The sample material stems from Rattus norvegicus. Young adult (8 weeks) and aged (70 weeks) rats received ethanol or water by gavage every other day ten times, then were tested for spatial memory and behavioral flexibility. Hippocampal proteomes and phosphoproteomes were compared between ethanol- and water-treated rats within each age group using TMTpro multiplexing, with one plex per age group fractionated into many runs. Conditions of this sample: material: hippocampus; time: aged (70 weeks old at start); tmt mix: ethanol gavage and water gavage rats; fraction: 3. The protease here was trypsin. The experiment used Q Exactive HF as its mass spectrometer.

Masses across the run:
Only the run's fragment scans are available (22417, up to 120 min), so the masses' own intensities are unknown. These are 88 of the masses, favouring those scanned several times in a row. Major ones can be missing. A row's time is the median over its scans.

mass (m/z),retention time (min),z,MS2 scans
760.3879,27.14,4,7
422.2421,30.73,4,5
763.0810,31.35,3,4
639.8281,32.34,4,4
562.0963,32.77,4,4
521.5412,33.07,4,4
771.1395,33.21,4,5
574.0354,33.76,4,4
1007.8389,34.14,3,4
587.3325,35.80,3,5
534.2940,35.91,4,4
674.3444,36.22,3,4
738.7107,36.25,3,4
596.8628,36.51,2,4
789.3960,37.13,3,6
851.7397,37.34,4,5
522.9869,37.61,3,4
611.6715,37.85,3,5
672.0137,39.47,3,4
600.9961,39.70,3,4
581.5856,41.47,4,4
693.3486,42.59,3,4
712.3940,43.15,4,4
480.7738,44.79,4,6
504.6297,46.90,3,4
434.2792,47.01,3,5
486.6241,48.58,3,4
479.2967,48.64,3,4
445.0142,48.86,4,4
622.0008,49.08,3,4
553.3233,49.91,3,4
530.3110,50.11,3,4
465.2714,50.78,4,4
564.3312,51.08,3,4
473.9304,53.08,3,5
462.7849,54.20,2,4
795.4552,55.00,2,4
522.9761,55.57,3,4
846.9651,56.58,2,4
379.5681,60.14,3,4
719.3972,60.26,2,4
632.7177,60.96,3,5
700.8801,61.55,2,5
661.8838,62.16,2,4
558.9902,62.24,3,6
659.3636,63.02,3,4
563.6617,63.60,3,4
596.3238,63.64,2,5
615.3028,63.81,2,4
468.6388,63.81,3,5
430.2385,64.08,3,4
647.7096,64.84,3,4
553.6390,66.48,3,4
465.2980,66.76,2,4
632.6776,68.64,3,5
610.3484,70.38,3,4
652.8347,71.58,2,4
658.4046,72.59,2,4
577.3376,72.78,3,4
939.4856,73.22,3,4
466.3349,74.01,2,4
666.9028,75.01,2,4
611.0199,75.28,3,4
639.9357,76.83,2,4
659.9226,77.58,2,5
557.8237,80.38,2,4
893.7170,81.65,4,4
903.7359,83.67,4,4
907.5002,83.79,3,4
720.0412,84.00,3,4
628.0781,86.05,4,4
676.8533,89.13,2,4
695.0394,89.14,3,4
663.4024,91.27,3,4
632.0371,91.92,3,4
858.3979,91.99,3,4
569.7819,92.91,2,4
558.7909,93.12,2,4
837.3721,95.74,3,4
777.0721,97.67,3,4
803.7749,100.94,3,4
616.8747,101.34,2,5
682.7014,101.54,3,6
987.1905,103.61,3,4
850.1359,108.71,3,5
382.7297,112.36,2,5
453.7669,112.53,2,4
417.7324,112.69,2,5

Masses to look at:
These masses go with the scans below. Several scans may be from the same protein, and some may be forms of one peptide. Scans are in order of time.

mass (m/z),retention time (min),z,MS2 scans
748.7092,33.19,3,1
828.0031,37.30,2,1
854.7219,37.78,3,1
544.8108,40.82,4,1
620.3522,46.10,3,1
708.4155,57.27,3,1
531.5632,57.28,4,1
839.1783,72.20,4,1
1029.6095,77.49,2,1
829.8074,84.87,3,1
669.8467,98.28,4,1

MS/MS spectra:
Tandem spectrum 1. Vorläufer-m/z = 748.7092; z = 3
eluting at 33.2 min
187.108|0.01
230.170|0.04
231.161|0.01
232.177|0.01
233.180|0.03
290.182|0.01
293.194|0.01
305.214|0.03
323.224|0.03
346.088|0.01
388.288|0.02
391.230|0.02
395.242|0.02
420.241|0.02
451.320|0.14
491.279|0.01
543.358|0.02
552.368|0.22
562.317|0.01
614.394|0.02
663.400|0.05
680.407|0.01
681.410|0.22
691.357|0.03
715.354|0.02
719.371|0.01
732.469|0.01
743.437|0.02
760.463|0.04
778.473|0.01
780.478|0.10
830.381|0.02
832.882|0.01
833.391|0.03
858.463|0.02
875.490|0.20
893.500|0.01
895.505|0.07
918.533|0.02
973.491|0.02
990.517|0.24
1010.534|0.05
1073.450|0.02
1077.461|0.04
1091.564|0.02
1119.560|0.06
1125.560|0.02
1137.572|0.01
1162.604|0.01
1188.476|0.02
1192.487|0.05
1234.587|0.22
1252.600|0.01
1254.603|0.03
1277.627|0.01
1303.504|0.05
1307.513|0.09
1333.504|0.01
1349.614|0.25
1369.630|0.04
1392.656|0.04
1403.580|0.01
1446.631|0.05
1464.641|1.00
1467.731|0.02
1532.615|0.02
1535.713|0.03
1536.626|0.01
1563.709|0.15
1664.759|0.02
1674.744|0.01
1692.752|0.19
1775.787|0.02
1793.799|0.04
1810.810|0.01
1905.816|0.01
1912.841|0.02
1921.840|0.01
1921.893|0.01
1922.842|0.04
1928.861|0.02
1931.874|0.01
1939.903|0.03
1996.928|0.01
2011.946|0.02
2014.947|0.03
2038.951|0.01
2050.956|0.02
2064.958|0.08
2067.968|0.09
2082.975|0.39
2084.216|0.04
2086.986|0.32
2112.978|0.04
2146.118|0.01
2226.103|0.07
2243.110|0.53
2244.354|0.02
What each peak is: y1+ +K(tmtpro) 451.32; y2+ +T 552.37; y3+ +E 681.41; y4+ +V 780.48; y5+ +D 895.51; y6+ +D 1010.53; y7+ +D 1125.56; y8+ +E 1254.60; y9+ +D 1369.63; b1++ +(tmtpro)-R 231.16; b4+ +VAE 760.46; b5+ +D 875.49; b6+ +D 990.52; b7+ +E 1119.56; b8+ +D 1234.59; b9+ +D 1349.61; b10+ +D 1464.64; b11+ +V 1563.71; b12+ +E 1692.75; b13+ +T 1793.80; y3-H2O+ 663.40; b2-NH3+ 543.36; b3-NH3+ 614.39; b4-NH3+ 743.44; b5-NH3+ 858.46; b6-NH3+ 973.49; b10-H2O+ 1446.63; b12-H2O+ 1674.74; b13-H2O+ 1775.79; a4+ 732.47; a7+ 1091.56; a11+ 1535.71; a12+ 1664.76; internal DDD 346.09; whole tag 305.21
Candidates, best first: {"(tmtpro)-RVAEDDEDDDVETK(tmtpro)": "99%"}

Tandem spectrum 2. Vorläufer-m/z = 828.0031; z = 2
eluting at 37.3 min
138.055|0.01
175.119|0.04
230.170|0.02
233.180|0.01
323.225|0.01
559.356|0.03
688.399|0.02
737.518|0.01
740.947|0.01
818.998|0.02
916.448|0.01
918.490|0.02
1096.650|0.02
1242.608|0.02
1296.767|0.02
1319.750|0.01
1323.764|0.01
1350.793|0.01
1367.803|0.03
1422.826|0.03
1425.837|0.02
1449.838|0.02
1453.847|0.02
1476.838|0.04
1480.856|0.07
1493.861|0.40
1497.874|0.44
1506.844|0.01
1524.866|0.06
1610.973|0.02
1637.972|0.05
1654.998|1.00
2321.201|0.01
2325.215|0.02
What each peak is: y1+ +R 175.12; y5+ 559.36; y6+ +E 688.40; y8+ +TE 918.49; b1+ +(tmtpro)-K(tmtpro) 737.52; b4+ +TEE 1096.65; b6+ +VT 1296.77; b7+ +A 1367.80; b8++ +L 740.95; precursor-H2O++ 819.00; precursor+ 1655.00
Candidates, best first: {"(tmtpro)-K(tmtpro)TEEVTALR": "90%"}

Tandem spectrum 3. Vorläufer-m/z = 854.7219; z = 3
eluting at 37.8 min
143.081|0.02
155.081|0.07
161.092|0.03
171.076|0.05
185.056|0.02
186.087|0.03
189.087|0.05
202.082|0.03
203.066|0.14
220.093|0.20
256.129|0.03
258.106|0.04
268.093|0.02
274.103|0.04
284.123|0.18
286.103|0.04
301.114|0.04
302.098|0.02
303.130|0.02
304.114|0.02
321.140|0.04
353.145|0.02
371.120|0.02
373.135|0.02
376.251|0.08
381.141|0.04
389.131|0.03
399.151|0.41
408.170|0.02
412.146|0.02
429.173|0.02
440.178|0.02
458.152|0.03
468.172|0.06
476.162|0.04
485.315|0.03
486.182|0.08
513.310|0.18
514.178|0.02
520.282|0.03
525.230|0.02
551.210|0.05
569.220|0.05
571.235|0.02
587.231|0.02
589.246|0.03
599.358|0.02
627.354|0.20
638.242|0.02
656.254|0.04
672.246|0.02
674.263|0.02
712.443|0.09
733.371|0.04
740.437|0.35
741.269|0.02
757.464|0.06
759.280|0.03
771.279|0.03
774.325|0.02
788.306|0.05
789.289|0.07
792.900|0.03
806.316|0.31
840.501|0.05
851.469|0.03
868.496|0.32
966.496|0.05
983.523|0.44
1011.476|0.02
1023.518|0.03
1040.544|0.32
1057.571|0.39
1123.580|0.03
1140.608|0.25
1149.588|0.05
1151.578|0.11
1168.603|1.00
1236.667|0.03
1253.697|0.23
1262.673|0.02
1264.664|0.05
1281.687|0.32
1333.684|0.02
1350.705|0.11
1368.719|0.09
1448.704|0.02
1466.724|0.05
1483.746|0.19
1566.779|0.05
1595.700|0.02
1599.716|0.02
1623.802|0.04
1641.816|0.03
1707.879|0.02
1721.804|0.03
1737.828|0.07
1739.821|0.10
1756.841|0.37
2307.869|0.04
What each peak is: y2+ +SN 220.09; y3+ +T 321.14; y4+ +S 408.17; y8+ 806.32; b1+ +(tmtpro)-A 376.25; b2+ +H 513.31; b3+ +N 627.35; b4+ +L 740.44; b5+ +Q 868.50; b6+ +D 983.52; b7+ +G 1040.54; b8+ +Q 1168.60; b9+ +I 1281.69; b10+ +S 1368.72; b11+ +D 1483.75; b12++ +T 792.90; b13+ +G 1641.82; b14+ +D 1756.84; y2-H2O+ 202.08; y2-NH3+ 203.07; y3-H2O+ 303.13; y3-NH3+ 304.11; y8-H2O+ 788.31; y8-NH3+ 789.29; b5-NH3+ 851.47; b6-NH3+ 966.50; b7-NH3+ 1023.52; b8-NH3+ 1151.58; b9-NH3+ 1264.66; b10-H2O+ 1350.71; b11-NH3+ 1466.72; b11-H2O++ 733.37; b12-H2O+ 1566.78; b13-H2O+ 1623.80; b14-NH3+ 1739.82; b17-H2O++ 1011.48; a2+ 485.32; a3+ 599.36; a4+ 712.44; a5+ 840.50; a8+ 1140.61; a9+ 1253.70; internal PG 155.08; internal ST-CO 161.09; internal ST-H2O 171.08; internal GQ 186.09; internal ST 189.09; internal DTG 274.10; internal PGE 284.12; internal QDG 301.11; internal GED 302.10; internal DTGD 389.13; internal DPGE 399.15; internal QDGQ 429.17; internal PGEDS 486.18; internal PGEDST 587.23
Candidates, best first: {"(tmtpro)-AHNLQDGQISDTGDPGEDSTSN": "99%"}

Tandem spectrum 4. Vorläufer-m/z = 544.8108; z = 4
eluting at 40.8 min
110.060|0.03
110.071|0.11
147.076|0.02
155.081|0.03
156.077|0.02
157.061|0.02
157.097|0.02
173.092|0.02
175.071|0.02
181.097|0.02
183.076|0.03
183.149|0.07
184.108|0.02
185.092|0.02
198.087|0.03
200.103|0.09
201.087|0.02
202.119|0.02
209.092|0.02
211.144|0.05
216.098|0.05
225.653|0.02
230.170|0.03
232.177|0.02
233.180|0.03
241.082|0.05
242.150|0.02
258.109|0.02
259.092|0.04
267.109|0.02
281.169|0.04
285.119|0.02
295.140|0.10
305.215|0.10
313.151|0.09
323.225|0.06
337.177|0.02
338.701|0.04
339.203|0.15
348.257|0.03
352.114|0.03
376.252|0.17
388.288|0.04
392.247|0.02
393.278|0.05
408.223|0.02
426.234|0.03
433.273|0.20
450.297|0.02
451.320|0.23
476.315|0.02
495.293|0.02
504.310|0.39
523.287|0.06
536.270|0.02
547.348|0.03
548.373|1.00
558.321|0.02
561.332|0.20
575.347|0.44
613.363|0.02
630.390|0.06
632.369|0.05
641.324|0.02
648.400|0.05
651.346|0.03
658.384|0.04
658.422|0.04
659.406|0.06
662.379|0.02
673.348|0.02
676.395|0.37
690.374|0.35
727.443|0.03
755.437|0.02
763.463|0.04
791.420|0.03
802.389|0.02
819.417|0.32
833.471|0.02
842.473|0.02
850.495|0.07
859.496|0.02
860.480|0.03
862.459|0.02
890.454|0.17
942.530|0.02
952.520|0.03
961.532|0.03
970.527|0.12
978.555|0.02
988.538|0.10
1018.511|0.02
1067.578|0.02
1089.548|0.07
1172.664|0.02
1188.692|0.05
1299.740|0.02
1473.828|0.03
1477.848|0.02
What each peak is: y1+ +K(tmtpro) 451.32; y2+ +P 548.37; y4+ +SQ 763.46; y5+ +S 850.50; y6+ +Q 978.56; y8+ +PL 1188.69; b1+ +(tmtpro)-A 376.25; b2+ +Q 504.31; b3+ +A 575.35; b4+ +T 676.40; b6+ +PS 860.48; b7+ +Q 988.54; y3-H2O+ 658.42; y3-NH3+ 659.41; y5-NH3+ 833.47; y6-NH3+ 961.53; b3-NH3+ 558.32; b4-H2O+ 658.38; b5-H2O+ 755.44; b6-H2O+ 842.47; b7-H2O+ 970.53; b8-H2O+ 1067.58; a1+ 348.26; a2+ 476.32; a3+ 547.35; a4+ 648.40; internal SS-CO 147.08; internal AT-H2O 155.08; internal SS-H2O 157.06; internal PS-CO 157.10; internal AT 173.09; internal SS 175.07; internal PL-CO 183.15; internal PS 185.09; internal SQ-H2O 198.09; internal QA 200.10; internal PL 211.14; internal SQ 216.10; internal LQ 242.15; internal PSQ-H2O 295.14; internal PSQ 313.15; internal QPL 339.20; internal SQPL 426.23; internal PSQPL 523.29; internal PLQSSQ 641.32; internal PSQPLQ 651.35; whole tag 305.22
Candidates, best first: {"(tmtpro)-AQATPSQPLQSSQPK(tmtpro)": "99%"}

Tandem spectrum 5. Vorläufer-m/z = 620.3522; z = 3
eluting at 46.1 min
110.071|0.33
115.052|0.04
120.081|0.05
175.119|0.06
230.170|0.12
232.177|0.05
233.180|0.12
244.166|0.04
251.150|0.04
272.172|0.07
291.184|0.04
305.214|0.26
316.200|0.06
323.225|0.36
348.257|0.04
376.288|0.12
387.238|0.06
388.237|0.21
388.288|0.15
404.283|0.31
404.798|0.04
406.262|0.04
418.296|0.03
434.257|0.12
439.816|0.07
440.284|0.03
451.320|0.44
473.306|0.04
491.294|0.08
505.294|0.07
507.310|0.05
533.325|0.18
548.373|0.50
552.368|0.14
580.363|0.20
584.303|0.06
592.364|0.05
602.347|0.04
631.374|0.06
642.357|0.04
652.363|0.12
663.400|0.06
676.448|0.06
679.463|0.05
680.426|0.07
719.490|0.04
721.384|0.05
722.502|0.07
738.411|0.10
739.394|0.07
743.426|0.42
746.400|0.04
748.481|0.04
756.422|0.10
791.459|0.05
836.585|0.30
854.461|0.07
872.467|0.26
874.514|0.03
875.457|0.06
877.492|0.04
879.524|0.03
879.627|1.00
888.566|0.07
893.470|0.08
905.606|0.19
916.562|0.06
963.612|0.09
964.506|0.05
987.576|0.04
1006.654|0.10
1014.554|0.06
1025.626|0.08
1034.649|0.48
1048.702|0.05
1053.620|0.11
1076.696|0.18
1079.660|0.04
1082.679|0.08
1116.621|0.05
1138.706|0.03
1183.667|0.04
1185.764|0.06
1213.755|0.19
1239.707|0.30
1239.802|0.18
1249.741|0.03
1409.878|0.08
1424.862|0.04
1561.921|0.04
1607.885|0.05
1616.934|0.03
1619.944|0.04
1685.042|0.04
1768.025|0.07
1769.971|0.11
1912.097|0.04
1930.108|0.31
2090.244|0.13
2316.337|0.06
What each peak is: y1+ +K(tmtpro) 451.32; y2+ +E 580.36; y3+ +Y 743.43; y4+ +E 872.47; b1+ +(tmtpro)-V 404.28; b2+ +K(tmtpro) 836.59; b3+ +C(triox) 987.58; b4+ +E 1116.62; y4-H2O+ 854.46; a1+ 376.29; whole tag 305.21
Candidates, best first: {"(tmtpro)-VK(tmtpro)C(triox)EYEK(tmtpro)": "90%"}

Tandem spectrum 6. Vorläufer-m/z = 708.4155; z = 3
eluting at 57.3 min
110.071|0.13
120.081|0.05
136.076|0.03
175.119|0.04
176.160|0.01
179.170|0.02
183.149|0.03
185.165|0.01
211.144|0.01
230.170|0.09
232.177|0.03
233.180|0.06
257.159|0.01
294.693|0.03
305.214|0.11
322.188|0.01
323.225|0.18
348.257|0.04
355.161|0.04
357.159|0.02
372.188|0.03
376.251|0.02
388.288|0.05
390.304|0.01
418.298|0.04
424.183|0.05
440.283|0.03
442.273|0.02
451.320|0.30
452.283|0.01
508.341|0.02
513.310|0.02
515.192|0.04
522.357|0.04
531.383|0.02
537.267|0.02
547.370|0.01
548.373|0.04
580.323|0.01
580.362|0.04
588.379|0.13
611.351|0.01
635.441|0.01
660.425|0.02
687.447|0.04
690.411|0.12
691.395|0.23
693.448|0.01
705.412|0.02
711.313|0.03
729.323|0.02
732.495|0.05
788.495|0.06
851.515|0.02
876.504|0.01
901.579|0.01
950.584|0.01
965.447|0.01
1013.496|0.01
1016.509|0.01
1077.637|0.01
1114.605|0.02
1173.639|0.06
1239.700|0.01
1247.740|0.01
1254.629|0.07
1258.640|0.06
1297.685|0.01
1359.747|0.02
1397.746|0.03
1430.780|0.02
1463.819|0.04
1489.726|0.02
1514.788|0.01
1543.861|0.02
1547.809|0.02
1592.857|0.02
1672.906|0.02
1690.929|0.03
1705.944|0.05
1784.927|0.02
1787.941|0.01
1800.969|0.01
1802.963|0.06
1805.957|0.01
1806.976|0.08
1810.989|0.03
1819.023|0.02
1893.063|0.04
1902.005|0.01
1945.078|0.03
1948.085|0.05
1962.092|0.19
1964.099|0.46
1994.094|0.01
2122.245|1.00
What each peak is: y1+ +K(tmtpro) 451.32; y6+ 1077.64; y8+ +AV 1247.74; y10+ +SE 1463.82; y11+ +E 1592.86; y12+ +L 1705.94; b1+ +(tmtpro)-L 418.30; b2+ +L 531.38; b3+ +E 660.43; b5+ +SE 876.50; b12+ 1672.91; y9-NH3+ 1359.75; a1+ 390.30; whole tag 305.21
Candidates, best first: {"(tmtpro)-LLESEAVNENLRK(tmtpro)": "90%"}

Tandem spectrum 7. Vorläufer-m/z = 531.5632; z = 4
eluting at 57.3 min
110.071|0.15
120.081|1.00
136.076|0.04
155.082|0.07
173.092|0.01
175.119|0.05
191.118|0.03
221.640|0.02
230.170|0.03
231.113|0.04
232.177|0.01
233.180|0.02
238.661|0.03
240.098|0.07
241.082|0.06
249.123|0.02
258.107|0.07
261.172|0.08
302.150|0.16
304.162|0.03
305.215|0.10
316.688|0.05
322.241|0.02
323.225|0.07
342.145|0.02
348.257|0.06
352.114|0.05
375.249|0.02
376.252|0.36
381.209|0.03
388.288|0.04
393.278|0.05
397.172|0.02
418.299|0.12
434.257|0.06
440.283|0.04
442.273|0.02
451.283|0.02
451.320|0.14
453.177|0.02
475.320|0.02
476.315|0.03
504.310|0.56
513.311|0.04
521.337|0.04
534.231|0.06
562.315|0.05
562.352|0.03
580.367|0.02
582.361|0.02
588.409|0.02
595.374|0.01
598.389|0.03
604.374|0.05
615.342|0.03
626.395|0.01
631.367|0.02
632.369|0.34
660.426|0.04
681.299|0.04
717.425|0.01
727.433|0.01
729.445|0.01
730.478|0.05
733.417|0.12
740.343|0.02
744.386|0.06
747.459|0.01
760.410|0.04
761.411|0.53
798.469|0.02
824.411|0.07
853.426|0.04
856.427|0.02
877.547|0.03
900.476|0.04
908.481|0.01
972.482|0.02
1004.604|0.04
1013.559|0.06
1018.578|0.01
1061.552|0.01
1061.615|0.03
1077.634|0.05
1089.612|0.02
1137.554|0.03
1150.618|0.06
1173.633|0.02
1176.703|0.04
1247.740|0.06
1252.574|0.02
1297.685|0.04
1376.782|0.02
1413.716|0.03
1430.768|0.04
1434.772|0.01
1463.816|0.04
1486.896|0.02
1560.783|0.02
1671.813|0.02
Same neutral mass as scan 6, in a different charge state and at about the same time. Shared peaks include that scan's b1+, b3+, y1+, y6+, y8+ and y10+.
What each peak is: y1+ +K(tmtpro) 451.32; y6+ 1077.63; y7+ +V 1176.70; y8+ +A 1247.74; y9+ +E 1376.78; y10+ +S 1463.82; b1+ +(tmtpro)-L 418.30; b3+ +LE 660.43; b4+ +S 747.46; b4-H2O+ 729.45; whole tag 305.22
Candidates, best first: {"(tmtpro)-LLESEAVNENLRK(tmtpro)": "90%"}

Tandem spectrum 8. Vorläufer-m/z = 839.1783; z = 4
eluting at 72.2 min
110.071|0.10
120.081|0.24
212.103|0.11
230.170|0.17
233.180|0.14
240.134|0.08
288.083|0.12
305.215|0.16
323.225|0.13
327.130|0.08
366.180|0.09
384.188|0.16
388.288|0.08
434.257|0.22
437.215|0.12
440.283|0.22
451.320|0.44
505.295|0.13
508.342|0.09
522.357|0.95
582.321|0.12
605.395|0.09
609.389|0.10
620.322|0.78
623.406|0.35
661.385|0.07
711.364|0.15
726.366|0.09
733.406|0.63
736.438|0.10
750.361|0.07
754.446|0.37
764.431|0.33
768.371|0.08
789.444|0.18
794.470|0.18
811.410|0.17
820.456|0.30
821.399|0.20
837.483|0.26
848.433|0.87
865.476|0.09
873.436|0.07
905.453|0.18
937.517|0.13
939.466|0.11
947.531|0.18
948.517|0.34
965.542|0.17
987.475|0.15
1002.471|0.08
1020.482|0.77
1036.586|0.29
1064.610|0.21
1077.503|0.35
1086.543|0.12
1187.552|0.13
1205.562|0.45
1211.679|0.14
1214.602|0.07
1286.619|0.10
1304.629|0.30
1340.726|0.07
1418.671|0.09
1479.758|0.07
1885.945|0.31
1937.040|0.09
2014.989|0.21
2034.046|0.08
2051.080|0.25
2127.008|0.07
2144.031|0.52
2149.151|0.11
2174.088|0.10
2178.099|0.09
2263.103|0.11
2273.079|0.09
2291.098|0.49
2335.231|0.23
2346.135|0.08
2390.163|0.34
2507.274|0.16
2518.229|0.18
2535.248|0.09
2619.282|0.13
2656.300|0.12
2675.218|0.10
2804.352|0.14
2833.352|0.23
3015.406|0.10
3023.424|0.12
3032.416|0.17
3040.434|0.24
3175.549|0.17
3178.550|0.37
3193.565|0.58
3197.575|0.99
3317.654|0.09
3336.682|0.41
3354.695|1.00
What each peak is: no ion series assigned
Candidates, best first: unknown

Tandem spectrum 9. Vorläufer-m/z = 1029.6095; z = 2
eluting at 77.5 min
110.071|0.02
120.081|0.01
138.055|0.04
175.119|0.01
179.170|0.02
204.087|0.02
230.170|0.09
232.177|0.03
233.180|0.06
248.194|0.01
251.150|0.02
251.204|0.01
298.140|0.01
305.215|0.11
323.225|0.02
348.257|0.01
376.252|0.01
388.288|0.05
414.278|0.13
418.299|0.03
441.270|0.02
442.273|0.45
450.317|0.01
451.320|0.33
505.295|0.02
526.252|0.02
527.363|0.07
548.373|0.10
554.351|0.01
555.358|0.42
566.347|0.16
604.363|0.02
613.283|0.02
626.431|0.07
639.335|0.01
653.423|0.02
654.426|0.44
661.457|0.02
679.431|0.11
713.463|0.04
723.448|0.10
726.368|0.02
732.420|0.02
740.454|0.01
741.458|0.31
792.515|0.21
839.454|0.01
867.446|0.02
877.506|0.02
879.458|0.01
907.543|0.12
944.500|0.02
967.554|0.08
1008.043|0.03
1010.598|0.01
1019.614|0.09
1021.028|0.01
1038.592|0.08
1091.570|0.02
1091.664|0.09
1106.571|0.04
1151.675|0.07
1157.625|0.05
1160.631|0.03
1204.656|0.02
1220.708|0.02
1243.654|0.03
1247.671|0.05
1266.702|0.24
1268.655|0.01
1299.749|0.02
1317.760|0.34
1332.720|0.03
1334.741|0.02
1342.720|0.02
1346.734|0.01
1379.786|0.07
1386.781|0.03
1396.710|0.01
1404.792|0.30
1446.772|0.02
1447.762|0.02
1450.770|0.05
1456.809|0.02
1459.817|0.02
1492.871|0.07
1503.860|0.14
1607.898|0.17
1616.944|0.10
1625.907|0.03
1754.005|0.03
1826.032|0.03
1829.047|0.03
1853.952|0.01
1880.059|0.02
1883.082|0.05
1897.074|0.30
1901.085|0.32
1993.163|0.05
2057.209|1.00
What each peak is: y1+ +K(tmtpro) 451.32; y2+ +D 566.35; y3+ +L 679.43; y4+ +L 792.52; y5+ +D 907.54; y7+ +AL 1091.66; y8+ +E 1220.71; y9+ +P 1317.76; y10+ +S 1404.79; y11+ +V 1503.86; y12+ +L 1616.94; b1+ +(tmtpro)-H 442.27; b2+ +L 555.36; b3+ +V 654.43; b4+ +S 741.46; b6+ +PE 967.55; b7+ +A 1038.59; b8+ +L 1151.68; b9+ +D 1266.70; b10+ +L 1379.79; b11+ +L 1492.87; b12+ +D 1607.90; y9-H2O+ 1299.75; y10-H2O+ 1386.78; b4-H2O+ 723.45; a1+ 414.28; a2+ 527.36; a3+ 626.43; a4+ 713.46; a7+ 1010.60; internal PEA 298.14; internal PEALD 526.25; internal PEALDL 639.34; Imm-H 110.07; whole tag 305.22
Candidates, best first: {"(tmtpro)-HLVSPEALDLLDK(tmtpro)": "99%"}

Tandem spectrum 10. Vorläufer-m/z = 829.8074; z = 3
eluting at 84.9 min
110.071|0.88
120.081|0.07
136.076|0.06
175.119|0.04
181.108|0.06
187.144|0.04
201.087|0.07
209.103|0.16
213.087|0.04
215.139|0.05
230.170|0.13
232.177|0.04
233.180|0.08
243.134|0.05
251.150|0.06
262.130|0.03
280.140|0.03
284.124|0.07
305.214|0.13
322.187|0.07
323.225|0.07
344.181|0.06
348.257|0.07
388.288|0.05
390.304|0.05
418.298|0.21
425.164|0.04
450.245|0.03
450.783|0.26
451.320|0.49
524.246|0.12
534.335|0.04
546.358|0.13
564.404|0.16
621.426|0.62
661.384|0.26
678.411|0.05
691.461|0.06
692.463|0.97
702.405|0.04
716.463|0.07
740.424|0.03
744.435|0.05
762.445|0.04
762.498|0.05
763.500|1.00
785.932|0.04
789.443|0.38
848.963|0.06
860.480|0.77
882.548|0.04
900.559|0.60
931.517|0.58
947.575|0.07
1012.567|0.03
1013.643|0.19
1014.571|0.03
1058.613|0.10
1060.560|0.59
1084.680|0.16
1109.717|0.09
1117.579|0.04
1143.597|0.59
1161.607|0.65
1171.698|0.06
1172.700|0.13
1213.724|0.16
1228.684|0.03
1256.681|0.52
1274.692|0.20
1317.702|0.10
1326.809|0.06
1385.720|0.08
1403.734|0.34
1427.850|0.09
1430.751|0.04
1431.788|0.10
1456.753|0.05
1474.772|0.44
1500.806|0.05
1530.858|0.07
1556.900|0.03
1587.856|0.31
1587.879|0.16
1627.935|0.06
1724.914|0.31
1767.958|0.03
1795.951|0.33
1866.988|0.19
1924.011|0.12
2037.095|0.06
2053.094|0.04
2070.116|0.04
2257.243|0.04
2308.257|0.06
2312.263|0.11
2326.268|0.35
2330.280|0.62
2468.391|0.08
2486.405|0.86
What each peak is: y1+ +K(tmtpro) 451.32; y2+ +L 564.40; y3+ +G 621.43; y4+ +A 692.46; y5+ +A 763.50; y6+ +H 900.56; y6++ 450.78; y7+ +L 1013.64; y8+ +A 1084.68; y9+ +E 1213.72; y10+ +I 1326.81; y11+ +T 1427.85; y12+ +E 1556.90; y13+ +A 1627.94; y17+ 2070.12; b1+ +(tmtpro)-L 418.30; b2+ +Q 546.36; b3+ +D 661.38; b4+ +Q 789.44; b5+ +A 860.48; b6+ +A 931.52; b7+ +E 1060.56; b8+ +T 1161.61; b9+ +I 1274.69; b10+ +E 1403.73; b11+ +A 1474.77; b12+ +L 1587.86; b13+ +H 1724.91; b14+ +A 1795.95; b15+ +A 1866.99; b16+ +G 1924.01; b17+ +L 2037.10; y8-NH3++ 534.34; y17-NH3+ 2053.09; b8-H2O+ 1143.60; b9-H2O+ 1256.68; b10-H2O+ 1385.72; b11-H2O+ 1456.75; a1+ 390.30; a14+ 1767.96; internal HA-CO 181.11; internal TI-CO 187.14; internal AE 201.09; internal HA 209.10; internal TI 215.14; internal IE 243.13; internal LH 251.15; internal HAA 280.14; internal ALH 322.19; internal ETI 344.18; Imm-H 110.07; whole tag 305.21
Candidates, best first: {"(tmtpro)-LQDQAAETIEALHAAGLK(tmtpro)": "99%"}

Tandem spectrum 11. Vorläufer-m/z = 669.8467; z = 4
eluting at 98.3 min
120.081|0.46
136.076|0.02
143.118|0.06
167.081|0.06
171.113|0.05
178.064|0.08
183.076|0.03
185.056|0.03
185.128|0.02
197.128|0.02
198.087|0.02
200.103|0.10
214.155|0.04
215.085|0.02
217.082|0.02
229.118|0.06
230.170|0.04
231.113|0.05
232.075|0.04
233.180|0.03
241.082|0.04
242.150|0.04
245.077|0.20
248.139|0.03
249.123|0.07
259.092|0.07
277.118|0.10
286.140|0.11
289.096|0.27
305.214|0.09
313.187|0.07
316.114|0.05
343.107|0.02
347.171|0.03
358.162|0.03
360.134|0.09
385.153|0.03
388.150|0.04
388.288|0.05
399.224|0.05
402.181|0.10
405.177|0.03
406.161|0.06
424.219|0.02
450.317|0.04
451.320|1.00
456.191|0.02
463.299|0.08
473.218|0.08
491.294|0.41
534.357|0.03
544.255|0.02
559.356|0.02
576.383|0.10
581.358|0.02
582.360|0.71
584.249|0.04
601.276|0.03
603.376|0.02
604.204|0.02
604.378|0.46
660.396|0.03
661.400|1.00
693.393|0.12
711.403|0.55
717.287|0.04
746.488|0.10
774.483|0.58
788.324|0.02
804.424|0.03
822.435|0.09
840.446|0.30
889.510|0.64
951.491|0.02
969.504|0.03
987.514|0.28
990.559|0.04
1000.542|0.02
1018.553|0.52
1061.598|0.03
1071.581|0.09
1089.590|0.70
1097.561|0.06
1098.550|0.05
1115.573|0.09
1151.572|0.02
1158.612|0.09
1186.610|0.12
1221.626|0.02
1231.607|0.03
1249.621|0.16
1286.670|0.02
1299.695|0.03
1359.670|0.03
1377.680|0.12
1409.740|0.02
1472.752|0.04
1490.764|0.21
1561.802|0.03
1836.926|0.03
What each peak is: y1+ +K(tmtpro) 451.32; y2+ +M 582.36; y3+ +E 711.40; y4+ +E 840.45; y5+ +F 987.51; y6+ +Q 1115.57; y7+ +A 1186.61; y8+ +L 1299.70; b1+ +(tmtpro)-W 491.29; b2+ +L 604.38; b3+ +G 661.40; b4+ +L 774.48; b5+ +D 889.51; b6+ +E 1018.55; b7+ +A 1089.59; b8+ +C(cam) 1249.62; b9+ +Q 1377.68; b10+ +L 1490.76; b11+ +A 1561.80; b13+ +QF 1836.93; y3-H2O+ 693.39; y4-H2O+ 822.44; y5-H2O+ 969.50; y6-H2O+ 1097.56; y6-NH3+ 1098.55; y9-H2O+ 1409.74; b6-H2O+ 1000.54; b7-H2O+ 1071.58; b8-H2O+ 1231.61; b9-H2O+ 1359.67; b10-H2O+ 1472.75; a1+ 463.30; a2+ 576.38; a4+ 746.49; a6+ 990.56; a7+ 1061.60; a8+ 1221.63; internal LG-CO 143.12; internal LG 171.11; internal LA 185.13; internal AQ 200.10; internal QL-CO 214.16; internal DE-CO 217.08; internal LD 229.12; internal AC(cam) 232.08; internal EE-H2O 241.08; internal QL 242.15; internal DE 245.08; internal FE-CO 249.12; internal EE 259.09; internal FE 277.12; internal GLD 286.14; internal C(cam)Q 289.10; internal QLA 313.19; internal DEA 316.11; internal AQF 347.17; internal LDE 358.16; internal AC(cam)Q 360.13; internal FEE-H2O 388.15; internal LGLD 399.22; internal C(cam)QL 402.18; internal QFE 405.18; internal FEE 406.16; internal AC(cam)QL 473.22; Imm-F 120.08; whole tag 305.21
Candidates, best first: {"(tmtpro)-WLGLDEAC(cam)QLAQFEEMK(tmtpro)": "99%"}

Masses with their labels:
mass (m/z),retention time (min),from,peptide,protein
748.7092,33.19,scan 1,(tmtpro)-RVAEDDEDDDVETK(tmtpro),Ptma
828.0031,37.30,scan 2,(tmtpro)-K(tmtpro)TEEVTALR,Kif21a
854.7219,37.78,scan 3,(tmtpro)-AHNLQDGQISDTGDPGEDSTSN,Kif21a
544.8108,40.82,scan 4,(tmtpro)-AQATPSQPLQSSQPK(tmtpro),Aak1
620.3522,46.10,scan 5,(tmtpro)-VK(tmtpro)C(triox)EYEK(tmtpro),Kif21a
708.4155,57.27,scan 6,(tmtpro)-LLESEAVNENLRK(tmtpro),Kif21a
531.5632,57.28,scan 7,(tmtpro)-LLESEAVNENLRK(tmtpro),Kif21a
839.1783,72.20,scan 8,unknown,-
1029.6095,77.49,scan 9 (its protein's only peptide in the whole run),(tmtpro)-HLVSPEALDLLDK(tmtpro),Csnk2a2 (rests on one peptide)
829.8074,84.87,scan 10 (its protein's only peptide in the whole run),(tmtpro)-LQDQAAETIEALHAAGLK(tmtpro),Atp11c (rests on one peptide)
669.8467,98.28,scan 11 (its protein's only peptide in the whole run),(tmtpro)-WLGLDEAC(cam)QLAQFEEMK(tmtpro),Nudt2 (rests on one peptide)

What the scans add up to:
- Scans 2, 3, 5, 6 and 7: 4 peptides of Kinesin-like protein KIF21A (Kif21a, D3ZCG2). These scans cover residues 493-505, 719-725, 828-836 and 1651-1672 of its 1672 residues.